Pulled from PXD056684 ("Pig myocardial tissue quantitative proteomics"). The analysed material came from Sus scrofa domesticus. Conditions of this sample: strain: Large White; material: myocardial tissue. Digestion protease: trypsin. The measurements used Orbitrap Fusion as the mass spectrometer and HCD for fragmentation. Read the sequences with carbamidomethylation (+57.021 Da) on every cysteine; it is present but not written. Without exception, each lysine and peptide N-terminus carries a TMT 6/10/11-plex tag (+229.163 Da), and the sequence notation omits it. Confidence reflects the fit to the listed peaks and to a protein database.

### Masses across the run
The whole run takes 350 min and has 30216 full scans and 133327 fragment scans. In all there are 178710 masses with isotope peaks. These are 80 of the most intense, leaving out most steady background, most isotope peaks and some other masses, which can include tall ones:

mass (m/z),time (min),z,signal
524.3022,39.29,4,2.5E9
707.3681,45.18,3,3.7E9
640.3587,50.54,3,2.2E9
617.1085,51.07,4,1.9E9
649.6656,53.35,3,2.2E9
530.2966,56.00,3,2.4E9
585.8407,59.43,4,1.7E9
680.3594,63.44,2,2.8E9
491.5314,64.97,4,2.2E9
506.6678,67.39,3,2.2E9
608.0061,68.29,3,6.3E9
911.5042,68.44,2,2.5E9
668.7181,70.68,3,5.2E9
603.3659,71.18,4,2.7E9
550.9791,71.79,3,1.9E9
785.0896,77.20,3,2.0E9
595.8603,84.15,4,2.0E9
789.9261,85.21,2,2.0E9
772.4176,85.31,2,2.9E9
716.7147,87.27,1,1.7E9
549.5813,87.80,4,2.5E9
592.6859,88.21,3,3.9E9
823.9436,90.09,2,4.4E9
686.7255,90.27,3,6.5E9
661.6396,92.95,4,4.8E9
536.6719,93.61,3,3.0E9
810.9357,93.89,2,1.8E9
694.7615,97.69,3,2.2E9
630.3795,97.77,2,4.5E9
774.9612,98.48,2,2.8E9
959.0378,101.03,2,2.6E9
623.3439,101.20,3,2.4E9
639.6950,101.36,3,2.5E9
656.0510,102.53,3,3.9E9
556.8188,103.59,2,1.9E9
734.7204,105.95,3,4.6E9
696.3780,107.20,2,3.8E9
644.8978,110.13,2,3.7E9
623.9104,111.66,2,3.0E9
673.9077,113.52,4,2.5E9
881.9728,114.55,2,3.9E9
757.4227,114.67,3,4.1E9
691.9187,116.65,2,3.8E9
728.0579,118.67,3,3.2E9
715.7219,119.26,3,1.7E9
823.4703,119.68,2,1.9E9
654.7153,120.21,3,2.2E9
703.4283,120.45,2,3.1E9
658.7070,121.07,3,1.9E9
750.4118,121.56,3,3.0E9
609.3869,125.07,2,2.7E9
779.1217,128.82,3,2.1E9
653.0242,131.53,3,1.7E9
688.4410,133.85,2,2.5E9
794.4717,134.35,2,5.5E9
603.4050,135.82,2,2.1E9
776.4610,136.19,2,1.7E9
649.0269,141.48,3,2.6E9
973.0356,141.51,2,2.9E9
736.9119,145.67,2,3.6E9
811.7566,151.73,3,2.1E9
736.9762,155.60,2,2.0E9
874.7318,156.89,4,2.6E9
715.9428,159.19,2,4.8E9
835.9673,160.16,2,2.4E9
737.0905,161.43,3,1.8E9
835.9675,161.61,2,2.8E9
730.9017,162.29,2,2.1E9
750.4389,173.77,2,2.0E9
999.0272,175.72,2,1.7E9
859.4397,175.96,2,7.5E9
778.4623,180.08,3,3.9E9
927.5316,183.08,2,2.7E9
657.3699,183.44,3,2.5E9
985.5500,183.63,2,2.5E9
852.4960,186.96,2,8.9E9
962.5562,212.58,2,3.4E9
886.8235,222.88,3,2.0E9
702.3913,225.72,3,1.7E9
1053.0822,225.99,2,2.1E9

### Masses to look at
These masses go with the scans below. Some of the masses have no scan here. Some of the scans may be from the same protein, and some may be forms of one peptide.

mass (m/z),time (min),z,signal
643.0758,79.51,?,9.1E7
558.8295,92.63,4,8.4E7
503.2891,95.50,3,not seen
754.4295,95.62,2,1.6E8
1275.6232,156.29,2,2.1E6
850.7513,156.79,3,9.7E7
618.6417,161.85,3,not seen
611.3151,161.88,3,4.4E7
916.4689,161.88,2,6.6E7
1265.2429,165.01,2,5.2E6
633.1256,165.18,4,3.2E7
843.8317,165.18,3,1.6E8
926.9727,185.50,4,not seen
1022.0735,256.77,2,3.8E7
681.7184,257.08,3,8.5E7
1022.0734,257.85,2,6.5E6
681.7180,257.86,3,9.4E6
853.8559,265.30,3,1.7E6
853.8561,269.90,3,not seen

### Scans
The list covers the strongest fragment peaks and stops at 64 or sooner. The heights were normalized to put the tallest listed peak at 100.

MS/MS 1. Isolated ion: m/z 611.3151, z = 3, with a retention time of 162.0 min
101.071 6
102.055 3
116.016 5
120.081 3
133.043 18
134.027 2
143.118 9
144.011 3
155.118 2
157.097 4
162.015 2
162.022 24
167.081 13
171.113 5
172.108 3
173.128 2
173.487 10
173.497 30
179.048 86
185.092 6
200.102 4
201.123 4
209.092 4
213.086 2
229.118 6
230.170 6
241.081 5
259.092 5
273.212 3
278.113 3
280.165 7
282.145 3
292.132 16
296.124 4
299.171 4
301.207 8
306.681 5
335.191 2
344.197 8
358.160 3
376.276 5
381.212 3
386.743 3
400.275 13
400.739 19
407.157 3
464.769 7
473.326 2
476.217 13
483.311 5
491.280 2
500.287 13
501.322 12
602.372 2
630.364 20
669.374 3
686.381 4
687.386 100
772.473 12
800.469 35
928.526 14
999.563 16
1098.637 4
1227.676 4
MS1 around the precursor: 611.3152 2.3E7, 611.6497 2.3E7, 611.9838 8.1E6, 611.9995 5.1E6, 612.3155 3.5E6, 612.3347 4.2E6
Fragment assignments:
* 179.048 = y1
* 292.132 = y2
* 476.217 = y4
* 301.207 = b1
* 400.275 = b2
* 501.322 = b3
* 630.364 = b4
* 687.386 = b5
* 800.469 = b6
* 928.526 = b7
* 999.563 = b8
* 1098.637 = b9
* 1227.676 = b10
* 483.311 = b3-H2O
* 669.374 = b5-H2O
* 273.212 = a1
* 473.326 = a3
* 602.372 = a4
* 772.473 = a6
* 143.118 = int(GI-CO)
* 157.097 = int(PS-CO)
* 167.081 = int(PS-H2O)
* 171.113 = int(GI)
* 172.108 = int(QA-CO)
* 173.128 = int(VT-CO)
* 185.092 = int(PS)
* 200.102 = int(QA)
* 201.123 = int(VT)
* 229.118 = int(VE)
* 241.081 = int(EE-H2O)
* 259.092 = int(EE)
* 299.171 = int(GIQ)
* 358.160 = int(VEE)
* 101.071 = imm(Q)
* 102.055 = imm(E)
* 133.043 = imm(C(cam))
* 230.170 = intact tag
Interpretation: AVTEGIQAVEEPSIC
Posterior probability: 99%
From: NADH-ubiquinone oxidoreductase 75 kDa subunit, mitochondrial (NDUFS1, A0A8D1AAL8)

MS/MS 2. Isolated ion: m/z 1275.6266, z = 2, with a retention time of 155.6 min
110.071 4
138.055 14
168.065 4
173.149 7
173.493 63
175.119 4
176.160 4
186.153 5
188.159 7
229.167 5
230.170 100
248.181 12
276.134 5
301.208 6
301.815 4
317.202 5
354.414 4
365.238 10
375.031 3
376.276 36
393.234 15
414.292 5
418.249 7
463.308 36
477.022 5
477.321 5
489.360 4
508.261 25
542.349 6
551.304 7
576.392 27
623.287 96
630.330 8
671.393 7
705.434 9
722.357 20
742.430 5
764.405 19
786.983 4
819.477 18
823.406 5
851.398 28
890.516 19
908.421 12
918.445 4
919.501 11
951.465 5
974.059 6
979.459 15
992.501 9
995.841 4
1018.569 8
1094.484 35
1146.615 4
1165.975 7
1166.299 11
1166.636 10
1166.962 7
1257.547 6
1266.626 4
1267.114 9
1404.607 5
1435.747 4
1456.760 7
Fragment assignments:
* 376.276 = y1
* 463.308 = y2
* 576.392 = y3
* 705.434 = y4
* 819.477 = y5
* 890.516 = y6
* 1018.569 = y7
* 1456.760 = y10
* 393.234 = b1
* 508.261 = b2
* 623.287 = b3
* 722.357 = b4
* 851.398 = b5
* 908.421 = b6
* 979.459 = b7
* 1094.484 = b8
* 1257.547 = b9
* 1404.607 = b10
* 365.238 = a1
* 823.406 = a5
* 951.465 = a7
* 1266.626 = p-H2O^2+
* 1267.114 = p-NH3^2+
* 276.134 = int(FQ)
* 230.170 = intact tag
Interpretation: YDDVEGAN(+0.98)YFQQANELSK
Posterior probability: 99%
From: NADH-ubiquinone oxidoreductase 75 kDa subunit, mitochondrial (NDUFS1, A0A8D1AAL8)

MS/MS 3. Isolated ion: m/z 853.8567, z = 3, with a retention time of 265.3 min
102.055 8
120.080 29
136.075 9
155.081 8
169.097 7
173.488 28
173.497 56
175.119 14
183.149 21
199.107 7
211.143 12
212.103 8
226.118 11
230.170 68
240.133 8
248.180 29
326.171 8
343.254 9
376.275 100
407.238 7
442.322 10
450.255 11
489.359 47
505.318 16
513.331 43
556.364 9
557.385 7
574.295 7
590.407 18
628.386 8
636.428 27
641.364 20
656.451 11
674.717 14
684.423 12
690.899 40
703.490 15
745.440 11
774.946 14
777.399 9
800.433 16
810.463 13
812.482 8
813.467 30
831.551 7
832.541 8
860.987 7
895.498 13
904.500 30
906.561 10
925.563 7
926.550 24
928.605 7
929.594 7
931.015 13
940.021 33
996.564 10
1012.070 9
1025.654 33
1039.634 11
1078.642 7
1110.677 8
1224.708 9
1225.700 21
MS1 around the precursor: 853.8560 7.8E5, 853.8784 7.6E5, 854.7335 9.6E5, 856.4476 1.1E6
Fragment assignments:
* 376.275 = y1
* 489.359 = y2
* 590.407 = y3
* 703.490 = y4
* 831.551 = y5
* 928.605 = y6
* 1025.654 = y7
* 513.331 = y7^2+
* 343.254 = b1
* 442.322 = b2
* 556.364 = b3
* 684.423 = b4
* 813.467 = b5
* 926.550 = b6
* 1039.634 = b7
* 1110.677 = b8
* 1225.700 = b9
* 326.171 = int(DPL)
* 230.170 = intact tag
Interpretation: LVNQQ(+0.98)LLADPLVPPQLTIK
Posterior probability: 95%
From: NADH-ubiquinone oxidoreductase 75 kDa subunit, mitochondrial (NDUFS1, A0A8D1AAL8)

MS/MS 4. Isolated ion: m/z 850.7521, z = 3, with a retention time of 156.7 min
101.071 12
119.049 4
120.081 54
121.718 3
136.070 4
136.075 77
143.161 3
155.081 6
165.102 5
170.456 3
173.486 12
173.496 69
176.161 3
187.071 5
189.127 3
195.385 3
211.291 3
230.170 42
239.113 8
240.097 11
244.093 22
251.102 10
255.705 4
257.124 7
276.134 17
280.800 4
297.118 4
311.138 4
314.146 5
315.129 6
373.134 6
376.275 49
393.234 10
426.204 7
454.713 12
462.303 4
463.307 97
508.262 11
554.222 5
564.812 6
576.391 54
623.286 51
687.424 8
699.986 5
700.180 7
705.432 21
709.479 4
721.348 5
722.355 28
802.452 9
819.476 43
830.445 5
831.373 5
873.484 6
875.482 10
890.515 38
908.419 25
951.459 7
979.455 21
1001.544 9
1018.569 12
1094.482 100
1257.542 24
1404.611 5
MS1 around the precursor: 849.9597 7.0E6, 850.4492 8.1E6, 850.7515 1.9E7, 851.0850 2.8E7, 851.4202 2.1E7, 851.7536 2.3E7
The same neutral mass as scan 2, at another charge. Recurring here: that scan's b10, y1, y2, y3, y4, y5, y6 and y7.
Fragment assignments:
* 376.275 = y1
* 463.307 = y2
* 576.391 = y3
* 705.432 = y4
* 819.476 = y5
* 890.515 = y6
* 1018.569 = y7
* 393.234 = b1
* 508.262 = b2
* 623.286 = b3
* 722.355 = b4
* 908.419 = b6
* 979.455 = b7
* 1094.482 = b8
* 1257.542 = b9
* 1404.611 = b10
* 687.424 = y4-H2O
* 802.452 = y5-NH3
* 873.484 = y6-NH3
* 1001.544 = y7-NH3
* 564.812 = y8-H2O^2+
* 951.459 = a7
* 187.071 = int(EG)
* 244.093 = int(NE)
* 257.124 = int(QQ)
* 276.134 = int(FQ)
* 297.118 = int(ANE-H2O)
* 311.138 = int(YF)
* 314.146 = int(QAN)
* 315.129 = int(ANE)
* 373.134 = int(EGAN(+0.98))
* 554.222 = int(N(+0.98)YFQ)
* 101.071 = imm(Q)
* 120.081 = imm(F)
* 136.075 = imm(Y)
* 230.170 = intact tag
Interpretation: YDDVEGAN(+0.98)YFQQANELSK
Posterior probability: 99%
From: NADH-ubiquinone oxidoreductase 75 kDa subunit, mitochondrial (NDUFS1, A0A8D1AAL8)

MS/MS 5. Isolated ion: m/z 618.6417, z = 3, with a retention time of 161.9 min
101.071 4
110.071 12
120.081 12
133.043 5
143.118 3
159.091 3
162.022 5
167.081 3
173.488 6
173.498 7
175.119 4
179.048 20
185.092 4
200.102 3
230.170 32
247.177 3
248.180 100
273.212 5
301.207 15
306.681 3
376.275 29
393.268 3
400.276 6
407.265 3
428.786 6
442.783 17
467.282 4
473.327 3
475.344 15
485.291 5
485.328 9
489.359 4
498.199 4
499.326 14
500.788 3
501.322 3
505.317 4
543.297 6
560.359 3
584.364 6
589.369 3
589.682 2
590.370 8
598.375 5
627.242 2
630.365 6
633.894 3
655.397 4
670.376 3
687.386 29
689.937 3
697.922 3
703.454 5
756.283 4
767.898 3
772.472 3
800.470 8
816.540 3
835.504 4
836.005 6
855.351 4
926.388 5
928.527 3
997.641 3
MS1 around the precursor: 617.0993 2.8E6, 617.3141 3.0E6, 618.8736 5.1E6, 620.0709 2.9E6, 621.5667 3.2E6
Fragment assignments: no assignments
Interpretation: unknown

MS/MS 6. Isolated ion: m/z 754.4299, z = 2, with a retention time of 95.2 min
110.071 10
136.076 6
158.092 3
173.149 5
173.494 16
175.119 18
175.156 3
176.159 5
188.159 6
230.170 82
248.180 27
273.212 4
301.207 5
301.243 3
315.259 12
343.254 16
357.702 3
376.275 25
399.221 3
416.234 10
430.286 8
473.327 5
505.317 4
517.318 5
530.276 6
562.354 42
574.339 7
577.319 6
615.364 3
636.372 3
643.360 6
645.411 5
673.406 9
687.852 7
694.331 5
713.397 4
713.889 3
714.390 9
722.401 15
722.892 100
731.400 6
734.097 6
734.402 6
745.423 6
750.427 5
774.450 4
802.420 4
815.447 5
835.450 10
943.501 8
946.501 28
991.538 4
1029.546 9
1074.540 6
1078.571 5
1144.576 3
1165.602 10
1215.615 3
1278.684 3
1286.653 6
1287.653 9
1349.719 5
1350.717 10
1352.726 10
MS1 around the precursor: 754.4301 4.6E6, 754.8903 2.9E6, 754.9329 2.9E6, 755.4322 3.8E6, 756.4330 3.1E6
Fragment assignments:
* 376.275 = y1
* 562.354 = y2
* 734.402 = y4
* 835.450 = y5
* 991.538 = y7
* 1078.571 = y8
* 1165.602 = y9
* 343.254 = b1
* 430.286 = b2
* 517.318 = b3
* 574.339 = b4
* 673.406 = b5
* 774.450 = b6
* 946.501 = b8
* 315.259 = a1
* 645.411 = a5
* 745.423 = p-H2O^2+
* 230.170 = intact tag
Interpretation: LSSGVTGDWK
Posterior probability: 99%
From: NADH-ubiquinone oxidoreductase 75 kDa subunit, mitochondrial (NDUFS1, A0A8D1AAL8)
Probably co-isolated: ADNLATQMLM(+15.99)R (2+, m/z 754.89): y1 175.119, b2 416.234, b3 530.276, b4 643.360, b6 815.447, b7 943.501, b8 1074.540

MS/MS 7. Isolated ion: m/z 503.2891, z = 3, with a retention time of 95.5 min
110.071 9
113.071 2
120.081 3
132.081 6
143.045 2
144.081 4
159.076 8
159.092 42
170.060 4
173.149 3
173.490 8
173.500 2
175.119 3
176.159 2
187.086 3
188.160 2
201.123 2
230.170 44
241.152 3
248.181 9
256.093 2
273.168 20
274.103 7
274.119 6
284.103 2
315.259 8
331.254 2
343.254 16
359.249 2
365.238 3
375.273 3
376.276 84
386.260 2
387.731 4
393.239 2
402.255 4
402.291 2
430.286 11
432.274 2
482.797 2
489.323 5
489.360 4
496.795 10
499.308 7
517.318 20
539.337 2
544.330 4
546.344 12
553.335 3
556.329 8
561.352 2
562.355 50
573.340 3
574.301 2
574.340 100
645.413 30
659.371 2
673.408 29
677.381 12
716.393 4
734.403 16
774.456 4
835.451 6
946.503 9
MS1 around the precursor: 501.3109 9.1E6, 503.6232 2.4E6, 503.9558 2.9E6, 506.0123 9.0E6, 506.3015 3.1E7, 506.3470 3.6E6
Same neutral mass as scan 6, at another charge and at about the same time. The peaks in common include that scan's b4, b5, b6, b8, y1, y2, y4 and y5.
Fragment assignments:
* 376.276 = y1
* 562.355 = y2
* 677.381 = y3
* 734.403 = y4
* 835.451 = y5
* 343.254 = b1
* 430.286 = b2
* 517.318 = b3
* 574.340 = b4
* 673.408 = b5
* 774.456 = b6
* 946.503 = b8
* 359.249 = y1-NH3
* 273.168 = y2-NH3^2+
* 659.371 = y3-H2O
* 716.393 = y4-H2O
* 574.301 = y9-H2O^2+
* 499.308 = b3-H2O
* 556.329 = b4-H2O
* 315.259 = a1
* 402.291 = a2
* 489.323 = a3
* 546.344 = a4
* 645.413 = a5
* 159.076 = int(TG)
* 201.123 = int(VT)
* 256.093 = int(TGD-H2O)
* 274.103 = int(TGD)
* 159.092 = imm(W)
* 230.170 = intact tag
Interpretation: LSSGVTGDWK
Posterior probability: 99%
From: NADH-ubiquinone oxidoreductase 75 kDa subunit, mitochondrial (NDUFS1, A0A8D1AAL8)

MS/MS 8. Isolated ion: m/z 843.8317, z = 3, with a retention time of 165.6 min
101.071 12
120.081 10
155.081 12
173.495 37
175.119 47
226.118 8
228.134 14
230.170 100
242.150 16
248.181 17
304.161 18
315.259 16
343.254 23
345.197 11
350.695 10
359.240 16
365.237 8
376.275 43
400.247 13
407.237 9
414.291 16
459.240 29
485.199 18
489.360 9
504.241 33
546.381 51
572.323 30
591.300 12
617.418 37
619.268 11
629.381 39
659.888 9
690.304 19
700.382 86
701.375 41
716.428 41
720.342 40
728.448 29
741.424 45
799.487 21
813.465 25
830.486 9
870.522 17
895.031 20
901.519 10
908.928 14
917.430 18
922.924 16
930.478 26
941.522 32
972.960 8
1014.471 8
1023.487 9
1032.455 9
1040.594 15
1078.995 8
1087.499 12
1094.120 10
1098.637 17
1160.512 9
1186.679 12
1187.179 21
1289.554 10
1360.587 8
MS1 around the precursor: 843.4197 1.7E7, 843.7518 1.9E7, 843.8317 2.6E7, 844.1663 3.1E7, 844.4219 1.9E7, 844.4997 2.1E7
Fragment assignments:
* 175.119 = y1
* 359.240 = y3
* 741.424 = y7
* 659.888 = y10^2+
* 716.428 = y11^2+
* 830.486 = y13^2+
* 901.519 = y15^2+
* 1094.120 = y19^2+
* 343.254 = b1
* 414.291 = b2
* 629.381 = b4
* 728.448 = b5
* 799.487 = b6
* 870.522 = b7
* 1098.637 = b9
* 895.031 = b13^2+
* 315.259 = a1
* 242.150 = int(VAA)
* 101.071 = imm(Q)
* 230.170 = intact tag
Interpretation: IASQVAALDLGYKPGVEAIR
Posterior probability: 99%
From: NADH-ubiquinone oxidoreductase 75 kDa subunit, mitochondrial (NDUFS1, A0A8D1AAL8)
Probably co-isolated: NDLQLQVQAEQDNLADAEER (3+, m/z 843.42): y2 304.161, b2 459.240, y4 504.241, b3 572.323, y5 619.268, y6 690.304, b4 700.382, b5 813.465, y8 917.430, b6 941.522, y9 1032.455, b7 1040.594, y10 1160.512, y11 1289.554, y12 1360.587

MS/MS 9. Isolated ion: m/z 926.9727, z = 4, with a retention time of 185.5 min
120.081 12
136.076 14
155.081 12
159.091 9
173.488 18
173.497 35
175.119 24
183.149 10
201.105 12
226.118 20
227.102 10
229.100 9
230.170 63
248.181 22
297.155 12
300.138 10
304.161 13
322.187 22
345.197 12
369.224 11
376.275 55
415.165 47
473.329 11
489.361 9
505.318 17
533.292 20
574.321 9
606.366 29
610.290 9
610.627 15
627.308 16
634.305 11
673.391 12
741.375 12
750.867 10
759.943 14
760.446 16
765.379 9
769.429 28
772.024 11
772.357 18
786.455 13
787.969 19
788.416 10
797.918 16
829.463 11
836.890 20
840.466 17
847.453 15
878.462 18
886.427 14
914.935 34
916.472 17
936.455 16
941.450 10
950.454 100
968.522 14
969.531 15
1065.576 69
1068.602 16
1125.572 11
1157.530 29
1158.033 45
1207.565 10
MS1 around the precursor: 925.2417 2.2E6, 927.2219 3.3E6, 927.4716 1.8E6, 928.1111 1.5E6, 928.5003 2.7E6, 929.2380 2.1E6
Fragment assignments:
* 376.275 = y1
* 505.318 = y2
* 606.366 = y3
* 769.429 = y4
* 840.466 = y5
* 968.522 = y7
* 1065.576 = y8
* 533.292 = y8^2+
* 345.197 = b1
* 765.379 = b4
* 878.462 = b5
* 750.867 = b10^2+
* 836.890 = b12^2+
* 886.427 = b13^2+
* 914.935 = b14^2+
* 610.290 = b14^3+
* 950.454 = b15^2+
* 1157.530 = b19^2+
* 772.024 = b19^3+
* 941.450 = b15-H2O^2+
* 155.081 = int(PG)
* 201.105 = int(PM-CO)
* 226.118 = int(GAP)
* 229.100 = int(PM)
* 297.155 = int(PGAA)
* 300.138 = int(APM)
* 415.165 = int(PMAD)
* 120.081 = imm(F)
* 136.076 = imm(Y)
* 230.170 = intact tag
* 610.627 = b14^3+ isotope
* 772.357 = b19^3+ isotope
* 969.531 = y7 isotope
* 1158.033 = b19^2+ isotope
Interpretation: DCFIIYQGHHGDVGAPMADVILPGAAYTEK at M+1
Posterior probability: 99%
From: NADH-ubiquinone oxidoreductase 75 kDa subunit, mitochondrial (NDUFS1, A0A8D1AAL8)

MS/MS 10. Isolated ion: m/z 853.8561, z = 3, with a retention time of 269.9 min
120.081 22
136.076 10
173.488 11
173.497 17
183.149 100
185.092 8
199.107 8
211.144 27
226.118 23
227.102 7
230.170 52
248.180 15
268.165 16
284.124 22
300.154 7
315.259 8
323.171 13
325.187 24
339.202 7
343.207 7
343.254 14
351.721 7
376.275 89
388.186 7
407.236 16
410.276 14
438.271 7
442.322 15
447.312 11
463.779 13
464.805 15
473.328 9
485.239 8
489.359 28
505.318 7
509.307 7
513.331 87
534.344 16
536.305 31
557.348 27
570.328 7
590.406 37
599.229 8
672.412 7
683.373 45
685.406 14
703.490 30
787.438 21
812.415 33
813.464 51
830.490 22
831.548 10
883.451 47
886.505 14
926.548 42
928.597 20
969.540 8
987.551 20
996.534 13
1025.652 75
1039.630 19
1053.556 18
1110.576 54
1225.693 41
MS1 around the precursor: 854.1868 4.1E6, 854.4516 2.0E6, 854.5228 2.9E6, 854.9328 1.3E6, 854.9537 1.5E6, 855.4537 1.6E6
Same precursor as scan 3, but 5 min later. A modification may sit on another residue here, which would move the fragments between the two sites. Shared peaks include scan 3's y1, y2, y3, y4, y5, y6, y7 and y7^2+.
Fragment assignments:
* 376.275 = y1
* 489.359 = y2
* 590.406 = y3
* 703.490 = y4
* 831.548 = y5
* 928.597 = y6
* 464.805 = y6^2+
* 1025.652 = y7
* 513.331 = y7^2+
* 343.254 = b1
* 442.322 = b2
* 557.348 = b3
* 685.406 = b4
* 813.464 = b5
* 926.548 = b6
* 1039.630 = b7
* 1225.693 = b9
* 315.259 = a1
* 183.149 = int(PL-CO)
* 211.144 = int(PL)
* 226.118 = int(PQ)
* 284.124 = int(ADP)
* 300.154 = int(LAD)
* 323.171 = int(PPQ)
* 339.202 = int(PQL)
* 230.170 = intact tag
Interpretation: LVN(+0.98)QQLLADPLVPPQLTIK
Posterior probability: 98%
From: NADH-ubiquinone oxidoreductase 75 kDa subunit, mitochondrial (NDUFS1, A0A8D1AAL8)

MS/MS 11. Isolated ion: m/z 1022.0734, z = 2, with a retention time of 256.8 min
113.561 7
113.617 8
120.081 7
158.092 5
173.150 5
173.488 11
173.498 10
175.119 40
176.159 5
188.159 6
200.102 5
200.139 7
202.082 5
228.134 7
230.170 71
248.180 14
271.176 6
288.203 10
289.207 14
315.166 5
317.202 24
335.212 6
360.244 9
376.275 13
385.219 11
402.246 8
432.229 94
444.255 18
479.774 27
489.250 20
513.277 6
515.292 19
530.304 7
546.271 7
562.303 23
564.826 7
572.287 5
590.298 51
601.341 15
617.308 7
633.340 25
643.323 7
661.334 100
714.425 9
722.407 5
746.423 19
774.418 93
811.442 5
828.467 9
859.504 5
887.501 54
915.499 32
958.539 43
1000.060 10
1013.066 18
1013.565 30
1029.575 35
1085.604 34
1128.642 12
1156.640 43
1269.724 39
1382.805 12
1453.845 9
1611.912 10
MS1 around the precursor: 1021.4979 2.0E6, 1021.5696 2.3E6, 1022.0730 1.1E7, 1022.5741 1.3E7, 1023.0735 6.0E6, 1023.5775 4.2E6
Fragment assignments:
* 175.119 = y1
* 288.203 = y2
* 402.246 = y3
* 530.304 = y4
* 601.341 = y5
* 714.425 = y6
* 828.467 = y7
* 915.499 = y8
* 1085.604 = y10
* 1156.640 = y11
* 1269.724 = y12
* 1382.805 = y13
* 1453.845 = y14
* 1611.912 = y16
* 317.202 = b1
* 432.229 = b2
* 489.250 = b3
* 590.298 = b4
* 661.334 = b5
* 774.418 = b6
* 887.501 = b7
* 958.539 = b8
* 1029.575 = b9
* 1128.642 = b10
* 158.092 = y1-NH3
* 271.176 = y2-NH3
* 385.219 = y3-NH3
* 513.277 = y4-NH3
* 811.442 = y7-NH3
* 572.287 = b4-H2O
* 643.323 = b5-H2O
* 289.207 = a1
* 562.303 = a4
* 633.340 = a5
* 746.423 = a6
* 859.504 = a7
* 1013.066 = p-H2O^2+
* 1013.565 = p-NH3^2+
* 200.102 = int(AQ)
* 200.139 = int(NI-CO)
* 202.082 = int(SN)
* 228.134 = int(NI)
* 315.166 = int(SNI)
* 230.170 = intact tag
Interpretation: SDGTAILAAVSNIAQNIR
Posterior probability: 99%
From: NADH-ubiquinone oxidoreductase 75 kDa subunit, mitochondrial (NDUFS1, A0A8D1AAL8)

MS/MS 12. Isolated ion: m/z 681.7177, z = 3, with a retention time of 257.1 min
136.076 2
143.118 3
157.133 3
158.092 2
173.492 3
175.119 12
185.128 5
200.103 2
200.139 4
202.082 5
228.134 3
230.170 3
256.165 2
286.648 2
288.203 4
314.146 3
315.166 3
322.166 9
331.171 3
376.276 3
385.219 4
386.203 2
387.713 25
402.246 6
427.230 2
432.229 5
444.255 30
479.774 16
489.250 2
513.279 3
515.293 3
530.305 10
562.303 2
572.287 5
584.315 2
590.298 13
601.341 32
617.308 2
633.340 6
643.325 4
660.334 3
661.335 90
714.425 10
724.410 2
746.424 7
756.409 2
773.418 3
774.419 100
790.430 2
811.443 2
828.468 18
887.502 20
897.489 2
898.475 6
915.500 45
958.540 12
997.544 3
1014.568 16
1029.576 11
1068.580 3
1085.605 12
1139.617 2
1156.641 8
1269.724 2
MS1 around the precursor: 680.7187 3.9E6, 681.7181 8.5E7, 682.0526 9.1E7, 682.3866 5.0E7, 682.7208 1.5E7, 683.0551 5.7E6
The same neutral mass as scan 11, in a different charge state and at about the same time. Recurring here: that scan's y4, y5, y6, y7, y8, y10, y11 and y12.
Fragment assignments:
* 175.119 = y1
* 288.203 = y2
* 402.246 = y3
* 530.305 = y4
* 601.341 = y5
* 714.425 = y6
* 828.468 = y7
* 915.500 = y8
* 1014.568 = y9
* 1085.605 = y10
* 1156.641 = y11
* 1269.724 = y12
* 432.229 = b2
* 489.250 = b3
* 590.298 = b4
* 661.335 = b5
* 774.419 = b6
* 887.502 = b7
* 958.540 = b8
* 1029.576 = b9
* 158.092 = y1-NH3
* 385.219 = y3-NH3
* 513.279 = y4-NH3
* 584.315 = y5-NH3
* 811.443 = y7-NH3
* 897.489 = y8-H2O
* 898.475 = y8-NH3
* 997.544 = y9-NH3
* 1068.580 = y10-NH3
* 1139.617 = y11-NH3
* 572.287 = b4-H2O
* 643.325 = b5-H2O
* 756.409 = b6-H2O
* 562.303 = a4
* 633.340 = a5
* 746.424 = a6
* 157.133 = int(AI-CO)
* 185.128 = int(AI)
* 200.103 = int(AQ)
* 200.139 = int(NI-CO)
* 202.082 = int(SN)
* 228.134 = int(NI)
* 256.165 = int(LAA)
* 314.146 = int(AQN)
* 315.166 = int(SNI)
* 386.203 = int(SNIA)
* 427.230 = int(NIAQ)
* 230.170 = intact tag
Interpretation: SDGTAILAAVSNIAQNIR
Posterior probability: 99%
From: NADH-ubiquinone oxidoreductase 75 kDa subunit, mitochondrial (NDUFS1, A0A8D1AAL8)

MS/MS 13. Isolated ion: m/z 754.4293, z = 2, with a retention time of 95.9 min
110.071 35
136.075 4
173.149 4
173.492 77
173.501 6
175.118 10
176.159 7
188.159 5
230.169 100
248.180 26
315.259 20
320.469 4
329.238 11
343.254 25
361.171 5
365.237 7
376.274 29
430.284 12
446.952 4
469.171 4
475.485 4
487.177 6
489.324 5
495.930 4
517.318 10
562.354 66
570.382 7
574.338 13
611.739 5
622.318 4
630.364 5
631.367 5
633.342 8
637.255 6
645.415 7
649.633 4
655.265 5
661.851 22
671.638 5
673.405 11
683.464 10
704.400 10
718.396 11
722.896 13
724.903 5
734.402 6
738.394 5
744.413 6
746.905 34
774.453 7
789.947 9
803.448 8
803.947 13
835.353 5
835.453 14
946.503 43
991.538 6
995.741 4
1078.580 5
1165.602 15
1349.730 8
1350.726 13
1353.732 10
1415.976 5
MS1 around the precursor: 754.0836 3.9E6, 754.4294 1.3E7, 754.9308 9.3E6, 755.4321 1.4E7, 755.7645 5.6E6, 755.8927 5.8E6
Same precursor as scan 6. The peaks in common include that scan's b8, y1, y2, y4, y5, y7, y8 and y9.
Fragment assignments:
* 376.274 = y1
* 562.354 = y2
* 734.402 = y4
* 835.453 = y5
* 991.538 = y7
* 1078.580 = y8
* 1165.602 = y9
* 343.254 = b1
* 430.284 = b2
* 517.318 = b3
* 574.338 = b4
* 673.405 = b5
* 774.453 = b6
* 946.503 = b8
* 315.259 = a1
* 489.324 = a3
* 645.415 = a5
* 230.169 = intact tag
Interpretation: LSSGVTGDWK
Posterior probability: 99%
From: NADH-ubiquinone oxidoreductase 75 kDa subunit, mitochondrial (NDUFS1, A0A8D1AAL8)

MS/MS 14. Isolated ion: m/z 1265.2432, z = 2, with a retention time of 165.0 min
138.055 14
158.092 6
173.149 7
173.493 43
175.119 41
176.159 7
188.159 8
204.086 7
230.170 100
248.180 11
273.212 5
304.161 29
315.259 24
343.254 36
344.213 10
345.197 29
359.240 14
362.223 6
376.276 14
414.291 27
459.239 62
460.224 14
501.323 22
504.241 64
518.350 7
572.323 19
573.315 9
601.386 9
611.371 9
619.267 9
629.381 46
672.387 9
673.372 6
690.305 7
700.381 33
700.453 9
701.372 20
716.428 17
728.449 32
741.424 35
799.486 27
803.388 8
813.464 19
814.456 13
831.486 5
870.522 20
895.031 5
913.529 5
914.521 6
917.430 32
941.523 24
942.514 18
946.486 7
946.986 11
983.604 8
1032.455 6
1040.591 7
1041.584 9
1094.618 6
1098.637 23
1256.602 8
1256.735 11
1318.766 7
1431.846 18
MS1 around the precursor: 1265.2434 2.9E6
The same neutral mass as scan 8, at another charge. The peaks in common include that scan's b6, b7, b9, b13^2+, y1, y3, y7 and y11^2+.
Fragment assignments:
* 175.119 = y1
* 359.240 = y3
* 741.424 = y7
* 1318.766 = y10
* 1431.846 = y11
* 716.428 = y11^2+
* 343.254 = b1
* 414.291 = b2
* 501.323 = b3
* 629.381 = b4
* 728.449 = b5
* 799.486 = b6
* 870.522 = b7
* 983.604 = b8
* 1098.637 = b9
* 895.031 = b13^2+
* 158.092 = y1-NH3
* 611.371 = b4-H2O
* 315.259 = a1
* 601.386 = a4
* 700.453 = a5
* 1256.735 = p-NH3^2+
* 230.170 = intact tag
Interpretation: IASQVAALDLGYKPGVEAIR
Posterior probability: 99%
From: NADH-ubiquinone oxidoreductase 75 kDa subunit, mitochondrial (NDUFS1, A0A8D1AAL8)
Probably co-isolated: NDLQLQVQAEQDNLADAEER (2+, m/z 1264.62): y2 304.161, b2 459.239, y4 504.241, b3 572.323, y5 619.267, y6 690.305, b4 700.381, y7 803.388, b5 813.464, y8 917.430, b6 941.523, y9 1032.455, b7 1040.591

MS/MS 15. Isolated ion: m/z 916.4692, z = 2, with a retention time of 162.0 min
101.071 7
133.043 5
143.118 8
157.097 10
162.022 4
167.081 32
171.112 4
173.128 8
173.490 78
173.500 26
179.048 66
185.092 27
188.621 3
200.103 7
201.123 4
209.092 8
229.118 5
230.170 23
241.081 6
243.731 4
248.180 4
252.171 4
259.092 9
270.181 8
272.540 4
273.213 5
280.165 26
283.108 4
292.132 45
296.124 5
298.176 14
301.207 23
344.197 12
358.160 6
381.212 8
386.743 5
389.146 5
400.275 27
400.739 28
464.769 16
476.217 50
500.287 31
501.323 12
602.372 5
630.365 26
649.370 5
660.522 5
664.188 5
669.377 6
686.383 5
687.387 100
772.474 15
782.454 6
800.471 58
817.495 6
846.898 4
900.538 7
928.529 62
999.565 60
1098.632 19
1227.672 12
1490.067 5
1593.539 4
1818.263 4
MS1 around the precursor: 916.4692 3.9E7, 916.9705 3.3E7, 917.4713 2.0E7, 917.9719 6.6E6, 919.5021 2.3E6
Same neutral mass as scan 1, in a different charge state and at about the same time. Recurring here: scan 1's b6, b7, b8, b9, b10, y1, y2 and y4.
Fragment assignments:
* 179.048 = y1
* 292.132 = y2
* 476.217 = y4
* 301.207 = b1
* 400.275 = b2
* 501.323 = b3
* 630.365 = b4
* 687.387 = b5
* 800.471 = b6
* 928.529 = b7
* 999.565 = b8
* 1098.632 = b9
* 1227.672 = b10
* 669.377 = b5-H2O
* 782.454 = b6-H2O
* 273.213 = a1
* 602.372 = a4
* 772.474 = a6
* 900.538 = a7
* 143.118 = int(GI-CO)
* 157.097 = int(PS-CO)
* 167.081 = int(PS-H2O)
* 171.112 = int(GI)
* 173.128 = int(VT-CO)
* 185.092 = int(PS)
* 200.103 = int(QA)
* 201.123 = int(VT)
* 229.118 = int(VE)
* 241.081 = int(EE-H2O)
* 259.092 = int(EE)
* 280.165 = int(PSI-H2O)
* 298.176 = int(PSI)
* 358.160 = int(VEE)
* 101.071 = imm(Q)
* 133.043 = imm(C(cam))
* 230.170 = intact tag
Interpretation: AVTEGIQAVEEPSIC
Posterior probability: 99%
From: NADH-ubiquinone oxidoreductase 75 kDa subunit, mitochondrial (NDUFS1, A0A8D1AAL8)

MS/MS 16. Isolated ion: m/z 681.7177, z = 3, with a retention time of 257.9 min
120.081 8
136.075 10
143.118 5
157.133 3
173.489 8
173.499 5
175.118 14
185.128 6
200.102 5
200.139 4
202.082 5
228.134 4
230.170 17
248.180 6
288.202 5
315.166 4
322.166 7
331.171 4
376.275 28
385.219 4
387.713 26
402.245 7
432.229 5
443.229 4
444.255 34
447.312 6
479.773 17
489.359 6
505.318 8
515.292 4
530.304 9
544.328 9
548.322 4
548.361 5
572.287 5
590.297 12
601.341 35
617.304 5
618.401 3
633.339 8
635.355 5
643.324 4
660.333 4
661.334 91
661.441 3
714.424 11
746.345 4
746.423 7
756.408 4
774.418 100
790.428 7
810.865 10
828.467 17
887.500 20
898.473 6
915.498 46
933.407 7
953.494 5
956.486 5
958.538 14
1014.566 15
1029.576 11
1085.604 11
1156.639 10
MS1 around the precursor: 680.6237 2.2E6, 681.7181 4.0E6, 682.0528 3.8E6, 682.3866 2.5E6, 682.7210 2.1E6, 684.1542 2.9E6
The same precursor as scan 12. Shared peaks include that scan's y4, y5, y6, y7, y8, y9, y10 and y11.
Fragment assignments:
* 175.118 = y1
* 288.202 = y2
* 402.245 = y3
* 530.304 = y4
* 601.341 = y5
* 714.424 = y6
* 828.467 = y7
* 915.498 = y8
* 1014.566 = y9
* 1085.604 = y10
* 1156.639 = y11
* 432.229 = b2
* 590.297 = b4
* 661.334 = b5
* 774.418 = b6
* 887.500 = b7
* 958.538 = b8
* 1029.576 = b9
* 385.219 = y3-NH3
* 898.473 = y8-NH3
* 572.287 = b4-H2O
* 643.324 = b5-H2O
* 756.408 = b6-H2O
* 633.339 = a5
* 746.423 = a6
* 157.133 = int(AI-CO)
* 185.128 = int(AI)
* 200.102 = int(AQ)
* 200.139 = int(NI-CO)
* 202.082 = int(SN)
* 228.134 = int(NI)
* 315.166 = int(SNI)
* 230.170 = intact tag
Interpretation: SDGTAILAAVSNIAQNIR
Posterior probability: 99%
From: NADH-ubiquinone oxidoreductase 75 kDa subunit, mitochondrial (NDUFS1, A0A8D1AAL8)
Probably co-isolated: SINPDEAVAYGAAVQAAILSGDK (4+, m/z 680.37): y1 376.275, b3 544.328, y3 548.322, y4 635.355, b7 956.486

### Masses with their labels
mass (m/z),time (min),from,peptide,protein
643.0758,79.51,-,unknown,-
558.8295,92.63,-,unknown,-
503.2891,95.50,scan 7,LSSGVTGDWK,NDUFS1
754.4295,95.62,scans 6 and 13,LSSGVTGDWK,NDUFS1
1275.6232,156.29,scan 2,YDDVEGAN(+0.98)YFQQANELSK,NDUFS1
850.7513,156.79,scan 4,YDDVEGAN(+0.98)YFQQANELSK,NDUFS1
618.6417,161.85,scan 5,unknown,-
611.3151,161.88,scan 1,AVTEGIQAVEEPSIC,NDUFS1
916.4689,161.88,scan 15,AVTEGIQAVEEPSIC,NDUFS1
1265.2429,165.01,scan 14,IASQVAALDLGYKPGVEAIR,NDUFS1
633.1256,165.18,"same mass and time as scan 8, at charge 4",IASQVAALDLGYKPGVEAIR,NDUFS1
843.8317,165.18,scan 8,IASQVAALDLGYKPGVEAIR,NDUFS1
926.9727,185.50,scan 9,DCFIIYQGHHGDVGAPMADVILPGAAYTEK at M+1,NDUFS1
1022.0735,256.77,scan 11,SDGTAILAAVSNIAQNIR,NDUFS1
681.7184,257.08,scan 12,SDGTAILAAVSNIAQNIR,NDUFS1
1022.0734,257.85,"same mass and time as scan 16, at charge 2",SDGTAILAAVSNIAQNIR,NDUFS1
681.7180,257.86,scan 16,SDGTAILAAVSNIAQNIR,NDUFS1
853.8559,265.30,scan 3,LVNQQ(+0.98)LLADPLVPPQLTIK,NDUFS1
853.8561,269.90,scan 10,LVN(+0.98)QQLLADPLVPPQLTIK,NDUFS1

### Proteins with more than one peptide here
- Scans 1, 2, 3, 4, 6, 7, 8, 9, 10, 11, 12, 13, 14, 15 and 16: 7 peptides of NADH-ubiquinone oxidoreductase 75 kDa subunit, mitochondrial (NDUFS1, A0A8D1AAL8). These scans cover residues 506-533, 541-560, 585-614, 678-714 and 735-749 of its 749 residues.